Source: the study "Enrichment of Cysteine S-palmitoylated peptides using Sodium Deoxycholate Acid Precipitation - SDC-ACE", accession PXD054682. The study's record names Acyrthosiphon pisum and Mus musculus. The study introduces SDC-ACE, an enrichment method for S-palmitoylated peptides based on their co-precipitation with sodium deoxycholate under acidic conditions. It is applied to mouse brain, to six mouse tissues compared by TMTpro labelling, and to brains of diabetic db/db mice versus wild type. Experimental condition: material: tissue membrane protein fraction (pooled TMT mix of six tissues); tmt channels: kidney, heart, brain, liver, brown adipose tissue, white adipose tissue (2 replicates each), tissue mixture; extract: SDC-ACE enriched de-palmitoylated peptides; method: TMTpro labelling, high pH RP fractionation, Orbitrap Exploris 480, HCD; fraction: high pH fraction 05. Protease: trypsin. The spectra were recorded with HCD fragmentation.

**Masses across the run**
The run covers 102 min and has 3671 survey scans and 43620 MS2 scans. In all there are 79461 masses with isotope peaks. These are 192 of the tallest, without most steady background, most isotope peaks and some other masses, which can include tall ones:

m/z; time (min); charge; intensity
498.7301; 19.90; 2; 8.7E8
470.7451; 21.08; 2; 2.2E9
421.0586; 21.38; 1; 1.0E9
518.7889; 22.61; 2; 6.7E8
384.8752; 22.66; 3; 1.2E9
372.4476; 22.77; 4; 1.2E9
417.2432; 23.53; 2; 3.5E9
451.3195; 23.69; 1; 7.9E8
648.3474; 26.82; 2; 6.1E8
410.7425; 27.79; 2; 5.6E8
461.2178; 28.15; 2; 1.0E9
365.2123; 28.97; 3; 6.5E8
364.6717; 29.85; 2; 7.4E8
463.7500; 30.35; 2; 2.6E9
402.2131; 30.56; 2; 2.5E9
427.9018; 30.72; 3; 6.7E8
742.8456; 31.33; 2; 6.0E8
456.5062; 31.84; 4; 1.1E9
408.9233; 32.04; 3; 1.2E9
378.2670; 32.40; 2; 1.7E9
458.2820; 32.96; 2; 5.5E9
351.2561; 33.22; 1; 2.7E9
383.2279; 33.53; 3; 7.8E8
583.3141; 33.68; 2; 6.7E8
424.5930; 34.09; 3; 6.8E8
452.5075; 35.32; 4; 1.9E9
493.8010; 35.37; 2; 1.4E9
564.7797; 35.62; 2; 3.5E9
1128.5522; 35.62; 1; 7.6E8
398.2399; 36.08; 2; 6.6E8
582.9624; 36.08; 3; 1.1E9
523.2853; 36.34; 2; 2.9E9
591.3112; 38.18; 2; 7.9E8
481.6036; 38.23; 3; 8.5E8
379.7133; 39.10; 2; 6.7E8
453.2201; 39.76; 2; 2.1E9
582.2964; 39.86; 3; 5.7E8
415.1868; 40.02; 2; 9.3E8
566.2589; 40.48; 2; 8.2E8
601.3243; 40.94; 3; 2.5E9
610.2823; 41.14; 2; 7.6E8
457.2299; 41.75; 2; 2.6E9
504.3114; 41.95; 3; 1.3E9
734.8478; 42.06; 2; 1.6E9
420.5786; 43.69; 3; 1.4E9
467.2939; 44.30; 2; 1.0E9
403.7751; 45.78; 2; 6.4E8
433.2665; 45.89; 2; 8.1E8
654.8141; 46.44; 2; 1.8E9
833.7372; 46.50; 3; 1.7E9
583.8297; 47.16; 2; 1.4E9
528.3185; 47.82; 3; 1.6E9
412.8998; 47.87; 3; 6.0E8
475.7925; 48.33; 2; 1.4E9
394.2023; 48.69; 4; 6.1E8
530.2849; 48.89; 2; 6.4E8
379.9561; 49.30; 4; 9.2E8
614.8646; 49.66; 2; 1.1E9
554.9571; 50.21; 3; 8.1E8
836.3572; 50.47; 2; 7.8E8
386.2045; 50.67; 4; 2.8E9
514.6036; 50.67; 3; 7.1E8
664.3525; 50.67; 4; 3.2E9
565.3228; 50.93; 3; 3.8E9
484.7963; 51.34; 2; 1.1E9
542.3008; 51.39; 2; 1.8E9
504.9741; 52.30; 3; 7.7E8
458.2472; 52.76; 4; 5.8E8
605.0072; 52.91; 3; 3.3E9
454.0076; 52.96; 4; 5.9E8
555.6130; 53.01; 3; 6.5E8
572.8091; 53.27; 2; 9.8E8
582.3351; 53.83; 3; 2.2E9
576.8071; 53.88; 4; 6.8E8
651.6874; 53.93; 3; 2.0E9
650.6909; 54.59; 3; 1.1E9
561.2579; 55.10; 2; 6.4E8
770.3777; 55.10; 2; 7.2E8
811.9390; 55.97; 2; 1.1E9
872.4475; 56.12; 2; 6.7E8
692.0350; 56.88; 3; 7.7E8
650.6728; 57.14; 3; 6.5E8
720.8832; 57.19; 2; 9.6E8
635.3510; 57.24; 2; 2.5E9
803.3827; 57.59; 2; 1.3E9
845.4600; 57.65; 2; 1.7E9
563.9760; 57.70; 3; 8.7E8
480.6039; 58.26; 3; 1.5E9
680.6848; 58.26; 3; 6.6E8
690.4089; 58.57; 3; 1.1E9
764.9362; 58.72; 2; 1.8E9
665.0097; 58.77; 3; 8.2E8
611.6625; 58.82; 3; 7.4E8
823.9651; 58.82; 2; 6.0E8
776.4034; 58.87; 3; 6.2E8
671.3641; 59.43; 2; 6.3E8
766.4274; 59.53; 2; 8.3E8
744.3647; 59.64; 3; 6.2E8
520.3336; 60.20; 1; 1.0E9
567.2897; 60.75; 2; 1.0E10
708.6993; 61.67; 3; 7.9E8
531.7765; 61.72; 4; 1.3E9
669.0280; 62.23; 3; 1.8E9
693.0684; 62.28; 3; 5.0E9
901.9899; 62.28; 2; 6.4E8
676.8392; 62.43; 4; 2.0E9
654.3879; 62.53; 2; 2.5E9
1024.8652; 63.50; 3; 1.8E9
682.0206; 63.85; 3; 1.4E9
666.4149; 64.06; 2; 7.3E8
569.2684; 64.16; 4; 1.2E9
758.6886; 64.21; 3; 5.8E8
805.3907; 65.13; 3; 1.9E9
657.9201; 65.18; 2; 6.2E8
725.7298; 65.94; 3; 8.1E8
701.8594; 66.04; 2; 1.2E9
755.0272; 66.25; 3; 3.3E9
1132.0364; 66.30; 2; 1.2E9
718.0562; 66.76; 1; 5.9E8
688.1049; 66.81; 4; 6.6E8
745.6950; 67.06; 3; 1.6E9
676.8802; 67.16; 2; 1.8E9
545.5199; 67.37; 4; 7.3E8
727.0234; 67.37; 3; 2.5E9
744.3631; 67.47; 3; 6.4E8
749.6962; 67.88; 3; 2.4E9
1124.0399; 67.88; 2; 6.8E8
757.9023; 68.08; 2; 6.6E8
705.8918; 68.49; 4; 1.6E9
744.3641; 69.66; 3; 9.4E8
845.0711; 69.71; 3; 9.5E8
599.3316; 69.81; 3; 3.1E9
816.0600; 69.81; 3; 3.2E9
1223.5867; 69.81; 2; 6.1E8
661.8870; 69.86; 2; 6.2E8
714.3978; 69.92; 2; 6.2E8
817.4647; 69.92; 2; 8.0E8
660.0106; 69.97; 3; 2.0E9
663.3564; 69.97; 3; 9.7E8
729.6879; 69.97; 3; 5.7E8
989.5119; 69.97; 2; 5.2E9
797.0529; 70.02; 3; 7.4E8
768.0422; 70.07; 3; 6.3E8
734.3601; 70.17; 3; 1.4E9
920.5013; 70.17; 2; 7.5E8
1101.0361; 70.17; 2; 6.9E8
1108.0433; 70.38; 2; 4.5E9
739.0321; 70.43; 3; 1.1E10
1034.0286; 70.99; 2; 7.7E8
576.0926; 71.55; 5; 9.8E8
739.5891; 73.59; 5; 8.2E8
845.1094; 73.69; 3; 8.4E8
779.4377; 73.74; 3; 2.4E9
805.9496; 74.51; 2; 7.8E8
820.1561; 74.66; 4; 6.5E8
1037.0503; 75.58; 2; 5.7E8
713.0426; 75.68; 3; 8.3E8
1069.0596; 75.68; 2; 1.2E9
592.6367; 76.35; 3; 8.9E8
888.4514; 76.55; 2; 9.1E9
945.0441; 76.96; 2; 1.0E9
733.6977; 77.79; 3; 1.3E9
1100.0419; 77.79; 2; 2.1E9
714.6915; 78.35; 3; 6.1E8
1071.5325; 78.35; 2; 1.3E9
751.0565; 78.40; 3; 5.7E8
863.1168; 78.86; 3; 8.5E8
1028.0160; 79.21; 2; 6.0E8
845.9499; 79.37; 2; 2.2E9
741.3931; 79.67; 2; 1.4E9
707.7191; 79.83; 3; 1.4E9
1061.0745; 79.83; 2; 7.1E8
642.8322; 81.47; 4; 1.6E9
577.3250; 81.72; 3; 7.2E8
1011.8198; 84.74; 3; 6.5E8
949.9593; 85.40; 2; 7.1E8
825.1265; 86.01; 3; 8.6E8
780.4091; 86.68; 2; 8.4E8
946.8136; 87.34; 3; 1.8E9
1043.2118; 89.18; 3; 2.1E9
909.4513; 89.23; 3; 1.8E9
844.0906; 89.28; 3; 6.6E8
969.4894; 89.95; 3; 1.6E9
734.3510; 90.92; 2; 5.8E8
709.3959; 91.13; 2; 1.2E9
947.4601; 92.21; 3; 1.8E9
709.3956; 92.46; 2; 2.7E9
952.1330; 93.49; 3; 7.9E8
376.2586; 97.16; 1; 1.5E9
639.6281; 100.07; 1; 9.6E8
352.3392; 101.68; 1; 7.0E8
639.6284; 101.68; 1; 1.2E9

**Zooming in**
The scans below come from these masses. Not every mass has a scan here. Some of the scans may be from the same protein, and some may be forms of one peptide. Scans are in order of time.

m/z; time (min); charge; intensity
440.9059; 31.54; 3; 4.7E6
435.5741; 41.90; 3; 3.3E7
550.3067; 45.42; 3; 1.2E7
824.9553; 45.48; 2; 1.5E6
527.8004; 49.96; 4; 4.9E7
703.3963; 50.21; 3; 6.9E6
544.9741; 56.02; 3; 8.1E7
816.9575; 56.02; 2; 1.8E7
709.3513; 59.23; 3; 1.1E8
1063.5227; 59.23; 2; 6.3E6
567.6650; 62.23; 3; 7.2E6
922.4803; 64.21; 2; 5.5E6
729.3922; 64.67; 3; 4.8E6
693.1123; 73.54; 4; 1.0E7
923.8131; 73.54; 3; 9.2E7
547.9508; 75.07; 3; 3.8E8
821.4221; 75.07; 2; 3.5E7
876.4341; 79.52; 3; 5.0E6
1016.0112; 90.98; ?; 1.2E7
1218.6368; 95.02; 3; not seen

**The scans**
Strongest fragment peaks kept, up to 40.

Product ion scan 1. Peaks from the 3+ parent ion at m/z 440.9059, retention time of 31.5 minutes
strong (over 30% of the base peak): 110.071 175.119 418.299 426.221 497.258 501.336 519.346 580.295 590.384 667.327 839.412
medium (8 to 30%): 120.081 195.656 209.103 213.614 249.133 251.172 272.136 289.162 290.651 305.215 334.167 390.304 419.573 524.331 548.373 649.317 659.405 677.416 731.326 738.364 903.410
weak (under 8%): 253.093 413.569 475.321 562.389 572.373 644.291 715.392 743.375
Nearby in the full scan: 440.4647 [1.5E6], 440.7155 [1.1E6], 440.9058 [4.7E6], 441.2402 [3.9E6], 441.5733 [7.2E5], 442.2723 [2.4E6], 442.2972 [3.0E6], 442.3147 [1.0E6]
Peak identities:
- 175.119: y1 +R
- 289.162: y2 +N
- 426.221: y3 +H
- 213.614: y3²⁺
- 497.258: y4 +A
- 249.133: y4²⁺
- 644.291: y5 +M(ox)
- 731.326: y6 +S
- 903.410: y8 +TA
- 418.299: b1 +(tmtpro)-I
- 519.346: b2 +T
- 590.384: b3 +A
- 677.416: b4 +S
- 272.136: y2-NH3
- 580.295: y5-CH4SO
- 667.327: y6-CH4SO
- 738.364: y7-CH4SO
- 839.412: y8-CH4SO
- 501.336: b2-H2O
- 572.373: b3-H2O
- 659.405: b4-H2O
- 390.304: a1
- 562.389: a3
- 419.573: prec-CH4SO³⁺
- 209.103: int. AH
- 110.071: immonium H
- 305.215: tag ion
Putative IDs:
- (tmtpro)-ITASM(ox)AHNR: 99%

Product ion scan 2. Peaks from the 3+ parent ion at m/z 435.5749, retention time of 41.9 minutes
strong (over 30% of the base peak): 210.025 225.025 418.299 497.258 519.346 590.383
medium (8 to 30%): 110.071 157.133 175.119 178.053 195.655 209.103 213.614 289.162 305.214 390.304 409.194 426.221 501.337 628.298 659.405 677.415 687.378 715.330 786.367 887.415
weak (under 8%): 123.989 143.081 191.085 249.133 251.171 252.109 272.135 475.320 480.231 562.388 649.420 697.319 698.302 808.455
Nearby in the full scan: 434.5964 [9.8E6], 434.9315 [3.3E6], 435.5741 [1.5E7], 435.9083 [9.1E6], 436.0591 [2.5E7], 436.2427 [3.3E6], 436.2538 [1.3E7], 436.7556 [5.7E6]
Against scan 1, the neutral mass is about 15.99 Da lighter. Recurring here: scan 1's b3, b4, y1, y2, y3, y3²⁺, y4 and y4²⁺. Shifted by that mass: that scan's y5 to 628.298, y6 to 715.330, y8 to 887.415.
Peak identities:
- 175.119: y1 +R
- 289.162: y2 +N
- 426.221: y3 +H
- 213.614: y3²⁺
- 497.258: y4 +A
- 249.133: y4²⁺
- 628.298: y5 +M
- 715.330: y6 +S
- 786.367: y7 +A
- 887.415: y8 +T
- 418.299: b1 +(tmtpro)-I
- 519.346: b2 +T
- 590.383: b3 +A
- 677.415: b4 +S
- 808.455: b5 +M
- 272.135: y2-NH3
- 409.194: y3-NH3
- 480.231: y4-NH3
- 697.319: y6-H2O
- 698.302: y6-NH3
- 501.337: b2-H2O
- 659.405: b4-H2O
- 390.304: a1
- 562.388: a3
- 649.420: a4
- 209.103: int. AH
- 252.109: int. HN
- 110.071: immonium H
- 305.214: tag ion
Putative IDs:
- (tmtpro)-ITASMAHNR: 99%

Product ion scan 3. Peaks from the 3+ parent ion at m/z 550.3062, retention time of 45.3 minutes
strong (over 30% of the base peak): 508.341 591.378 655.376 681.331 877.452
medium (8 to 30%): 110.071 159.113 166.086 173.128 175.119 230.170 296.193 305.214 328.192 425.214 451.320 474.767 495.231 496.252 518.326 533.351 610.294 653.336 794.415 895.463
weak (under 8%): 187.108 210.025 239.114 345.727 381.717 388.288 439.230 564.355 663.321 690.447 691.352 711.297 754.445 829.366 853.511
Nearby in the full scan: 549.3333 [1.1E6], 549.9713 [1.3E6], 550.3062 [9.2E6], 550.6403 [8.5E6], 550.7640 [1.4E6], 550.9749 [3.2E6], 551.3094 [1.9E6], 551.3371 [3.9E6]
Peak identities:
- 451.320: y1 +K(tmtpro)
- 508.341: y2 +G
- 655.376: y3 +M(ox)
- 328.192: y3²⁺
- 754.445: y4 +V
- 187.108: b2 +SV
- 425.214: b4 +TH
- 496.252: b5 +A
- 610.294: b6 +N
- 681.331: b7 +A
- 794.415: b8 +L
- 895.463: b9 +T
- 591.378: y3-CH4SO
- 296.193: y3-CH4SO²⁺
- 690.447: y4-CH4SO
- 663.321: b7-H2O
- 877.452: b9-H2O
- 439.230: b9-H2O²⁺
- 159.113: a2
- 653.336: a7
- 239.114: int. TH
- 110.071: immonium H
- 305.214: tag ion
Putative IDs:
- SVTHANALTVM(ox)GK(tmtpro): 99%

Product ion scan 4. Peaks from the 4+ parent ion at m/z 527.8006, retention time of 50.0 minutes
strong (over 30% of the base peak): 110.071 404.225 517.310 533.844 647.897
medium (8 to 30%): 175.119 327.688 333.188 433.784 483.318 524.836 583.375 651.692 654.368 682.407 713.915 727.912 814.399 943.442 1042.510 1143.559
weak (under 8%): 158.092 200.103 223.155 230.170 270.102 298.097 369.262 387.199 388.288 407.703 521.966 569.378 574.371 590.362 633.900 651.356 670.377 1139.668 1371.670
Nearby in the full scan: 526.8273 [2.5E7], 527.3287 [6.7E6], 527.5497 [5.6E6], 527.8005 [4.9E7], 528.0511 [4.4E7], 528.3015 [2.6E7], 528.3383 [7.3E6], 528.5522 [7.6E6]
Peak identities:
- 175.119: y1 +R
- 333.188: y3 +GT
- 404.225: y4 +A
- 517.310: y5 +I
- 654.368: y6 +H
- 327.688: y6²⁺
- 814.399: y7 +C(cam)
- 407.703: y7²⁺
- 943.442: y8 +E
- 1042.510: y9 +V
- 1143.559: y10 +T
- 1371.670: y12 +EV
- 369.262: b1²⁺ +(tmtpro)-K(tmtpro)
- 433.784: b2²⁺ +E
- 483.318: b3²⁺ +V
- 533.844: b4²⁺ +T
- 583.375: b5²⁺ +V
- 647.897: b6²⁺ +E
- 727.912: b7²⁺ +C(cam)
- 158.092: y1-NH3
- 387.199: y4-NH3
- 524.836: b4-H2O²⁺
- 574.371: b5-H2O²⁺
- 270.102: int. C(cam)H-CO
- 298.097: int. C(cam)H
- 110.071: immonium H
Putative IDs:
- (tmtpro)-K(tmtpro)EVTVEC(cam)HIAGTR: 99%

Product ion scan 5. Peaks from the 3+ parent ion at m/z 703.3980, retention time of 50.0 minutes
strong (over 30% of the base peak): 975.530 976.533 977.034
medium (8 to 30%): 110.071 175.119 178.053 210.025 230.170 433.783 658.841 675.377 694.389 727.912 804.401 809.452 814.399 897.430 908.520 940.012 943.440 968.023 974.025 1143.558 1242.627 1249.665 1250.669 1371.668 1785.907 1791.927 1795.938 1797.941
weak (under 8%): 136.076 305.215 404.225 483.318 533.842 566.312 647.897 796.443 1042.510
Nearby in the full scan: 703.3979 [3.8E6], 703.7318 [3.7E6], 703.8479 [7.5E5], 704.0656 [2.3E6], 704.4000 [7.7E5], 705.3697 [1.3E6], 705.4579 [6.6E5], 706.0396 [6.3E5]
The same neutral mass as scan 4, in a different charge state and at about the same time. Shared peaks include that scan's b7²⁺, y1, y4, y7, y8, y9, y10 and y12.
Peak identities:
- 175.119: y1 +R
- 404.225: y4 +AGT
- 814.399: y7 +C(cam)HI
- 943.440: y8 +E
- 1042.510: y9 +V
- 1143.558: y10 +T
- 1242.627: y11 +V
- 1371.668: y12 +E
- 433.783: b2²⁺ +(tmtpro)-K(tmtpro)E
- 483.318: b3²⁺ +V
- 533.842: b4²⁺ +T
- 647.897: b6²⁺ +VE
- 727.912: b7²⁺ +C(cam)
- 796.443: b8²⁺ +H
- 110.071: immonium H
- 305.215: tag ion
Putative IDs:
- (tmtpro)-K(tmtpro)EVTVEC(cam)HIAGTR: 99%

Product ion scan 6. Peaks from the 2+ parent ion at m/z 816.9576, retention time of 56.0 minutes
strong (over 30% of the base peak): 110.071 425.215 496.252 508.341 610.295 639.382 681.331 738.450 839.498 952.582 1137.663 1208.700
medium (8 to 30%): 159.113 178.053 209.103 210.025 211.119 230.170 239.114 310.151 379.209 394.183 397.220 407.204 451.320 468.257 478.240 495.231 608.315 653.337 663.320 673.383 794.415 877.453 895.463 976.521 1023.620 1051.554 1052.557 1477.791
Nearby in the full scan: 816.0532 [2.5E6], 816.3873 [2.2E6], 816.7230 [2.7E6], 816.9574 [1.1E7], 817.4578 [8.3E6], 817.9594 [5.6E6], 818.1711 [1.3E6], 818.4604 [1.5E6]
Against scan 3, this peptide measures about 16.00 Da lighter. Recurring here: scan 3's b4, b5, b6, b7, b8, b9, y1 and y2. Moved by the same mass: that scan's y3 to 639.382, y4 to 738.450.
Peak identities:
- 451.320: y1 +K(tmtpro)
- 508.341: y2 +G
- 639.382: y3 +M
- 738.450: y4 +V
- 839.498: y5 +T
- 952.582: y6 +L
- 1023.620: y7 +A
- 1137.663: y8 +N
- 1208.700: y9 +A
- 673.383: y10²⁺ +H
- 425.215: b4
- 496.252: b5 +A
- 610.295: b6 +N
- 681.331: b7 +A
- 794.415: b8 +L
- 895.463: b9 +T
- 407.204: b4-H2O
- 478.240: b5-H2O
- 663.320: b7-H2O
- 877.453: b9-H2O
- 976.521: b10-H2O
- 159.113: a2
- 397.220: a4
- 468.257: a5
- 653.337: a7
- 209.103: int. HA
- 211.119: int. TH-CO
- 239.114: int. TH
- 310.151: int. THA
- 394.183: int. HANA
- 110.071: immonium H
Putative IDs:
- SVTHANALTVMGK(tmtpro): 99%

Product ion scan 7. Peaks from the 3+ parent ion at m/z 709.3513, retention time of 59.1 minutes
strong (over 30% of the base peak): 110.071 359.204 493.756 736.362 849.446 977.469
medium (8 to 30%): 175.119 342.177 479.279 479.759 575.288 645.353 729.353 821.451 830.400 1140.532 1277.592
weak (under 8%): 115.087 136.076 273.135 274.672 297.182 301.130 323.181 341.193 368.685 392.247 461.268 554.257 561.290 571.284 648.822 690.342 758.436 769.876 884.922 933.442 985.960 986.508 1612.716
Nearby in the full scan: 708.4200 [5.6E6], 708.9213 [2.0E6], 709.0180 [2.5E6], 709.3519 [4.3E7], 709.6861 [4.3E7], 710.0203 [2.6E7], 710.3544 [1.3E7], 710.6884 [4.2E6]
Peak identities:
- 175.119: y1 +R
- 359.204: y3 +PS
- 571.284: y5 +PD
- 729.353: y7 +GT
- 830.400: y8 +T
- 977.469: y9 +F
- 1140.532: y10 +Y
- 1277.592: y11 +H
- 392.247: b1 +(tmtpro)-S
- 479.279: b2 +S
- 736.362: b4 +PC(cam)
- 849.446: b5 +I
- 986.508: b6 +H
- 493.756: b6²⁺
- 575.288: b7²⁺ +Y
- 648.822: b8²⁺ +F
- 341.193: y3-H2O
- 342.177: y3-NH3
- 554.257: y5-NH3
- 461.268: b2-H2O
- 690.342: b9-H2O²⁺
- 821.451: a5
- 273.135: int. HY-CO
- 301.130: int. HY
- 110.071: immonium H
- 136.076: immonium Y
Putative IDs:
- (tmtpro)-SSPC(cam)IHYFTGTPDPSR: 99%

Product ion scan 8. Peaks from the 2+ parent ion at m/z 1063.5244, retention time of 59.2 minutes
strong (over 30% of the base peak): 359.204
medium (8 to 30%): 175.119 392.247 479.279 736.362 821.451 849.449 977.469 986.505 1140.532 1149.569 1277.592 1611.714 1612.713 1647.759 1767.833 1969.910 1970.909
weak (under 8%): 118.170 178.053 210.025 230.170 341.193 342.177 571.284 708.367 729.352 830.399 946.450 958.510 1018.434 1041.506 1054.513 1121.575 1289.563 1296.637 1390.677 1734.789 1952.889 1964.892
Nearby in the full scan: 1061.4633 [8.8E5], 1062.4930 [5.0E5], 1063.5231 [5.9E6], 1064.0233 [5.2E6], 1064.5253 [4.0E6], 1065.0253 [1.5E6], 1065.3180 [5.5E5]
Same neutral mass as scan 7, at another charge and at about the same time. Recurring here: scan 7's y1, y3, y5, y7, y8, y9, y10 and y11.
Peak identities:
- 175.119: y1 +R
- 359.204: y3 +PS
- 571.284: y5 +PD
- 729.352: y7 +GT
- 830.399: y8 +T
- 977.469: y9 +F
- 1140.532: y10 +Y
- 1277.592: y11 +H
- 1390.677: y12 +I
- 1647.759: y14 +PC(cam)
- 1734.789: y15 +S
- 392.247: b1 +(tmtpro)-S
- 479.279: b2 +S
- 736.362: b4 +PC(cam)
- 849.449: b5 +I
- 986.505: b6 +H
- 1149.569: b7 +Y
- 1296.637: b8 +F
- 1767.833: b13
- 341.193: y3-H2O
- 342.177: y3-NH3
- 708.367: a4
- 821.451: a5
- 958.510: a6
- 1121.575: a7
- 1054.513: prec-H2O²⁺
Putative IDs:
- (tmtpro)-SSPC(cam)IHYFTGTPDPSR: 99%

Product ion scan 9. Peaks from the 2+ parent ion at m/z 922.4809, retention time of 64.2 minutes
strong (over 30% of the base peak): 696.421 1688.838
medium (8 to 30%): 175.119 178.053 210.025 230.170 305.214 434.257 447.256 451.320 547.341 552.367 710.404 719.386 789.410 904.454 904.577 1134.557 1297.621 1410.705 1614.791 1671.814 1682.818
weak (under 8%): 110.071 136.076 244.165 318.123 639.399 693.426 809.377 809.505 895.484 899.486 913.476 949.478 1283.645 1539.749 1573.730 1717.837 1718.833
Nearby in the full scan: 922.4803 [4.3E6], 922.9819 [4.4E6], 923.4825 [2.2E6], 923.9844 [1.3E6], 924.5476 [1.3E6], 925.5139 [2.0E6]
Peak identities:
- 175.119: y1 +R
- 719.386: y6
- 949.478: y8 +TE
- 1134.557: y10 +GQ
- 1297.621: y11 +Y
- 1410.705: y12 +I
- 434.257: b1 +(tmtpro)-E
- 547.341: b2 +I
- 710.404: b3 +Y
- 895.484: b5 +GQ
- 1283.645: b9
- 318.123: y2-NH3
- 913.476: prec-H2O²⁺
- 136.076: immonium Y
- 305.214: tag ion
Putative IDs:
- (tmtpro)-EIYGQTETGLIC(cam)R: 99%

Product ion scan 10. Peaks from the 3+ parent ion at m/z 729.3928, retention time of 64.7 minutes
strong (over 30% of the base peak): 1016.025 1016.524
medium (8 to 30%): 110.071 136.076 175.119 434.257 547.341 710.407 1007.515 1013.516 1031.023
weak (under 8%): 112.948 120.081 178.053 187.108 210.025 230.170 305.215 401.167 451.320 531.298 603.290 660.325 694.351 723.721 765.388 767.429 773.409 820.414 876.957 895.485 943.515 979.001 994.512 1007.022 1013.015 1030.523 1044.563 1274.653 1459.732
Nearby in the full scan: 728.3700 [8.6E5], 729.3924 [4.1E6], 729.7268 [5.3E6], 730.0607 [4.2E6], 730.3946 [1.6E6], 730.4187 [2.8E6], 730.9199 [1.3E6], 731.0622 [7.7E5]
Relative to scan 9, the neutral mass is about 342.21 Da heavier. The peaks in common include that scan's b1, b2, b3, b5 and y1.
Peak identities:
- 175.119: y1 +R
- 531.298: y9²⁺
- 820.414: y14²⁺
- 876.957: y15²⁺ +I
- 434.257: b1 +(tmtpro)-E
- 547.341: b2 +I
- 710.407: b3 +Y
- 767.429: b4 +G
- 895.485: b5 +Q
- 660.325: y5-NH3
- 773.409: y6-NH3
- 943.515: y8-NH3
- 1044.563: y9-NH3
- 1274.653: y11-NH3
- 1459.732: y13-NH3
- 723.721: prec-NH3³⁺
- 136.076: immonium Y
- 305.215: tag ion
Putative IDs:
- (tmtpro)-EIYGQTETGLIC(cam)RVSR: 90%

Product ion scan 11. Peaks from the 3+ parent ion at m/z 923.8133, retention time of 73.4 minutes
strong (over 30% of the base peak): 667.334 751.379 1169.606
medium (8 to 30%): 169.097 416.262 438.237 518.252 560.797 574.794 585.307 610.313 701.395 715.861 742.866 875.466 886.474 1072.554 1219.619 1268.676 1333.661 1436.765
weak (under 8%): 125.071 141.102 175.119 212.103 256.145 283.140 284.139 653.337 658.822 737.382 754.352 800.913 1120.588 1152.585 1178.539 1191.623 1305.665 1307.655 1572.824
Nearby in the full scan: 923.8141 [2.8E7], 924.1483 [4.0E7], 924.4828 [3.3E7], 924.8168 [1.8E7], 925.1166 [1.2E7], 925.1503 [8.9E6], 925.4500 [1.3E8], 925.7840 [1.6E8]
Peak identities:
- 175.119: y1 +R
- 416.262: y3 +IQ
- 701.395: y6 +GID
- 886.474: y8 +GQ
- 1072.554: y9 +W
- 1169.606: y10 +P
- 585.307: y10²⁺
- 1268.676: y11 +V
- 1436.765: y13 +PA
- 875.466: b6
- 438.237: b6²⁺
- 518.252: b7²⁺ +C(cam)
- 574.794: b8²⁺ +L
- 1219.619: b9 +A
- 610.313: b9²⁺
- 1333.661: b10 +N
- 667.334: b10²⁺
- 715.861: b11²⁺ +P
- 751.379: b12²⁺ +A
- 800.913: b13²⁺ +V
- 1152.585: y10-NH3
- 658.822: b10-NH3²⁺
- 742.866: b12-NH3²⁺
- 1191.623: a9
- 1305.665: a10
- 141.102: int. PA-CO
- 169.097: int. PA
- 212.103: int. NP
- 256.145: int. PW-CO
- 283.140: int. ANP
- 284.139: int. PW
Putative IDs:
- (tmtpro)-RGNAGDC(cam)LANPAVPWGQGIDIQR: 99%

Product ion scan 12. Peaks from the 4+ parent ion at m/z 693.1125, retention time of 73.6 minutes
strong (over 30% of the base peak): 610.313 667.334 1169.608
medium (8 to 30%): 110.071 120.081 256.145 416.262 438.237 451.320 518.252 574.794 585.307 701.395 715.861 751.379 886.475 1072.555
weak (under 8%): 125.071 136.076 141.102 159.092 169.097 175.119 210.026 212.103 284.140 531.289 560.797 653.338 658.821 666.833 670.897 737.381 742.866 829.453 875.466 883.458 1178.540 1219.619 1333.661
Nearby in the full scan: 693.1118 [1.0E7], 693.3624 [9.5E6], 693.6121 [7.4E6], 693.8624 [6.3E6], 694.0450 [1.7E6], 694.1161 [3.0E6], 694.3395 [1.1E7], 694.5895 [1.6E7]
The same neutral mass as scan 11, in a different charge state and at about the same time. Recurring here: scan 11's b12²⁺, y1, y3, y6, y8, y9, y10 and y10²⁺.
Peak identities:
- 175.119: y1 +R
- 416.262: y3 +IQ
- 531.289: y4 +D
- 701.395: y6 +GI
- 829.453: y7 +Q
- 886.475: y8 +G
- 1072.555: y9 +W
- 1169.608: y10 +P
- 585.307: y10²⁺
- 875.466: b6
- 438.237: b6²⁺
- 518.252: b7²⁺ +C(cam)
- 574.794: b8²⁺ +L
- 1219.619: b9 +A
- 610.313: b9²⁺
- 1333.661: b10 +N
- 667.334: b10²⁺
- 715.861: b11²⁺ +P
- 751.379: b12²⁺ +A
- 658.821: b10-NH3²⁺
- 742.866: b12-NH3²⁺
- 141.102: int. PA-CO
- 169.097: int. PA
- 212.103: int. NP
- 256.145: int. PW-CO
- 284.140: int. PW
- 159.092: immonium W
Putative IDs:
- (tmtpro)-RGNAGDC(cam)LANPAVPWGQGIDIQR: 99%

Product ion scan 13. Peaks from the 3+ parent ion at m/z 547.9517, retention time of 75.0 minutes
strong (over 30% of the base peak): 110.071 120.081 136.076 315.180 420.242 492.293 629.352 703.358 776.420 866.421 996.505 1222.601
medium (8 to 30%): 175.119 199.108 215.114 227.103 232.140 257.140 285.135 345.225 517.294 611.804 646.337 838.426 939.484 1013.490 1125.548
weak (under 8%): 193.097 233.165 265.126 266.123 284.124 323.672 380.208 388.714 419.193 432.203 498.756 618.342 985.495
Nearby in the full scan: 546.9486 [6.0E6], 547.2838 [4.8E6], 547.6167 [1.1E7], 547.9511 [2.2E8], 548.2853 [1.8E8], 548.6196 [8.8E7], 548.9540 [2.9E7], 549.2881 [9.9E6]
Peak identities:
- 175.119: y1 +R
- 232.140: y2 +G
- 345.225: y3 +I
- 492.293: y4 +F
- 629.352: y5 +H
- 315.180: y5²⁺
- 776.420: y6 +F
- 388.714: y6²⁺
- 939.484: y7 +Y
- 996.505: y8 +G
- 498.756: y8²⁺
- 1125.548: y9 +E
- 1222.601: y10 +P
- 611.804: y10²⁺
- 420.242: b1 +(tmtpro)-D
- 517.294: b2 +P
- 646.337: b3 +E
- 703.358: b4 +G
- 866.421: b5 +Y
- 1013.490: b6 +F
- 215.114: y2-NH3
- 618.342: a3
- 838.426: a5
- 985.495: a6
- 199.108: int. PE-CO
- 227.103: int. PE
- 257.140: int. FH-CO
- 284.124: int. PEG
- 285.135: int. FH
- 432.203: int. FHF
- 110.071: immonium H
- 120.081: immonium F
- 136.076: immonium Y
Putative IDs:
- (tmtpro)-DPEGYFHFIGR: 99%

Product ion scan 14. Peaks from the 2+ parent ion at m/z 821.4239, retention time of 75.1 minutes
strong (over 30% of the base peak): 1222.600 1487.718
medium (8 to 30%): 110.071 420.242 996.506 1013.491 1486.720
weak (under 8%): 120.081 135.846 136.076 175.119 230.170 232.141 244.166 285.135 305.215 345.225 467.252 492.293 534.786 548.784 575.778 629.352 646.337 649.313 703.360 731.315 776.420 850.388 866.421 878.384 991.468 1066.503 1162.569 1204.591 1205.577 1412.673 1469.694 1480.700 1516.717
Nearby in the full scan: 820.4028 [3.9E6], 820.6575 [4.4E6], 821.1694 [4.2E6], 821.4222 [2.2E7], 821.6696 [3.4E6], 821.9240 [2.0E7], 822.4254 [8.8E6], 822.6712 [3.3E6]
The same neutral mass as scan 13, at another charge and at about the same time. Recurring here: scan 13's y1, y2, y3, y4, y5, y6, y8 and y10.
Peak identities:
- 175.119: y1 +R
- 232.141: y2 +G
- 345.225: y3 +I
- 492.293: y4 +F
- 629.352: y5 +H
- 776.420: y6 +F
- 996.506: y8 +GY
- 1222.600: y10 +PE
- 420.242: b1 +(tmtpro)-D
- 646.337: b3 +PE
- 703.360: b4 +G
- 866.421: b5 +Y
- 1013.491: b6 +F
- 575.778: b7²⁺ +H
- 649.313: b8²⁺ +F
- 1204.591: y10-H2O
- 1205.577: y10-NH3
- 285.135: int. FH
- 731.315: int. PEGYFH
- 110.071: immonium H
- 120.081: immonium F
- 136.076: immonium Y
- 305.215: tag ion
Putative IDs:
- (tmtpro)-DPEGYFHFIGR: 99%

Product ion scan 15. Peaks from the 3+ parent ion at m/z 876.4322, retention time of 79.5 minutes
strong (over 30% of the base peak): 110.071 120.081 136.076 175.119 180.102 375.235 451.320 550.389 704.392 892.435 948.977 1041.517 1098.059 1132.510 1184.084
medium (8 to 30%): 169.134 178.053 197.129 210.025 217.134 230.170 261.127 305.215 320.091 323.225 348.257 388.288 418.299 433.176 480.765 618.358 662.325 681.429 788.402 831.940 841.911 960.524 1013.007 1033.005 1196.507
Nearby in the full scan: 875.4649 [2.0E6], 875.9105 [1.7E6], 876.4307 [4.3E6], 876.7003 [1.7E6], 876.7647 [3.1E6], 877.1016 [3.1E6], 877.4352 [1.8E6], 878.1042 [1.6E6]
Peak identities:
- 175.119: y1 +R
- 1196.507: y9
- 418.299: b1 +(tmtpro)-L
- 704.392: b4 +DGN
- 1132.510: y9-CH4SO
- 136.076: immonium Y
- 305.215: tag ion
Putative IDs:
- (tmtpro)-LDGNPLTQSSLPPDM(ox)YEC(cam)LR picked at isotope +1: 55%
- anything else: 45%

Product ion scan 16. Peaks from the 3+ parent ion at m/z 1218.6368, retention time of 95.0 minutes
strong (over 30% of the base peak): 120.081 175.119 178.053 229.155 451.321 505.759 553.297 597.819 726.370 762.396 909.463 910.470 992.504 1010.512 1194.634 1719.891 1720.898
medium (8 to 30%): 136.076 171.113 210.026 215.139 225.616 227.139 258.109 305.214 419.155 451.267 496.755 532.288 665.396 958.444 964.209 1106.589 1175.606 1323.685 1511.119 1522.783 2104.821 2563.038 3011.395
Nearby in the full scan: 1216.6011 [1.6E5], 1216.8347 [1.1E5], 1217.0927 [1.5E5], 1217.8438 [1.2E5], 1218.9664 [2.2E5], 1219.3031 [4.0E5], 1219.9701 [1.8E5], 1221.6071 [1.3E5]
Peak identities:
- 175.119: y1 +R
- 451.267: y3 +LY
- 665.396: y5 +TI
- 1719.891: y15
- 762.396: b4
- 909.463: b5 +F
- 1010.512: b6 +T
- 1194.634: b8 +LA
- 992.504: b6-H2O
- 120.081: immonium F
- 136.076: immonium Y
- 305.214: tag ion
Putative IDs:
- (tmtpro)-QEEAFTLAQEVAALEPTDDNSLQALTILYR: 90%

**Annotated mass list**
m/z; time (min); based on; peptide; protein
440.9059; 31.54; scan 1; (tmtpro)-ITASM(ox)AHNR; Slc4a1
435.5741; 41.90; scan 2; (tmtpro)-ITASMAHNR; Slc4a1
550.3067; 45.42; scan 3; SVTHANALTVM(ox)GK(tmtpro); Slc4a1
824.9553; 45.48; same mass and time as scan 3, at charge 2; SVTHANALTVM(ox)GK(tmtpro); Slc4a1
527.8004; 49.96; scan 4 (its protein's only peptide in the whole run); (tmtpro)-K(tmtpro)EVTVEC(cam)HIAGTR; Atp1b3 (rests on one peptide)
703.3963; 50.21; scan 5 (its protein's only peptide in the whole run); (tmtpro)-K(tmtpro)EVTVEC(cam)HIAGTR; Atp1b3 (rests on one peptide)
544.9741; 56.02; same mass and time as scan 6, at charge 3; SVTHANALTVMGK(tmtpro); Slc4a1
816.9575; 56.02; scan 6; SVTHANALTVMGK(tmtpro); Slc4a1
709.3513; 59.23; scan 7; (tmtpro)-SSPC(cam)IHYFTGTPDPSR; Scrn1
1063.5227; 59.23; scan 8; (tmtpro)-SSPC(cam)IHYFTGTPDPSR; Scrn1
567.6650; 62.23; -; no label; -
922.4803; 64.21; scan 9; (tmtpro)-EIYGQTETGLIC(cam)R; Acsm2
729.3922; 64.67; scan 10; (tmtpro)-EIYGQTETGLIC(cam)RVSR; Acsm2
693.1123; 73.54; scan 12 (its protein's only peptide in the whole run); (tmtpro)-RGNAGDC(cam)LANPAVPWGQGIDIQR; Gria1 (rests on one peptide)
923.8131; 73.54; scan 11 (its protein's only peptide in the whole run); (tmtpro)-RGNAGDC(cam)LANPAVPWGQGIDIQR; Gria1 (rests on one peptide)
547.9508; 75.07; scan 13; (tmtpro)-DPEGYFHFIGR; Acsm2
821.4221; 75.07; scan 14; (tmtpro)-DPEGYFHFIGR; Acsm2
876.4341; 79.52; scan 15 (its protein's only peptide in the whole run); (tmtpro)-LDGNPLTQSSLPPDM(ox)YEC(cam)LR picked at isotope +1 (uncertain); Lum, if the peptide is right (rests on one peptide)
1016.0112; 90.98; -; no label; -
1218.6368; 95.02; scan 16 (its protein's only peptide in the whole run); (tmtpro)-QEEAFTLAQEVAALEPTDDNSLQALTILYR; Naa25 (rests on one peptide)

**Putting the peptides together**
- Scans 1, 2, 3 and 6: 2 peptides of Band 3 anion transport protein (Slc4a1, P04919). These scans cover residues 309-317 and 749-761 of its 929 residues.
- Scans 9, 10, 13 and 14: 3 peptides of Acyl-coenzyme A synthetase ACSM2, mitochondrial (Acsm2, Q8K0L3). These scans cover residues 360-375 and 452-462 of its 575 residues.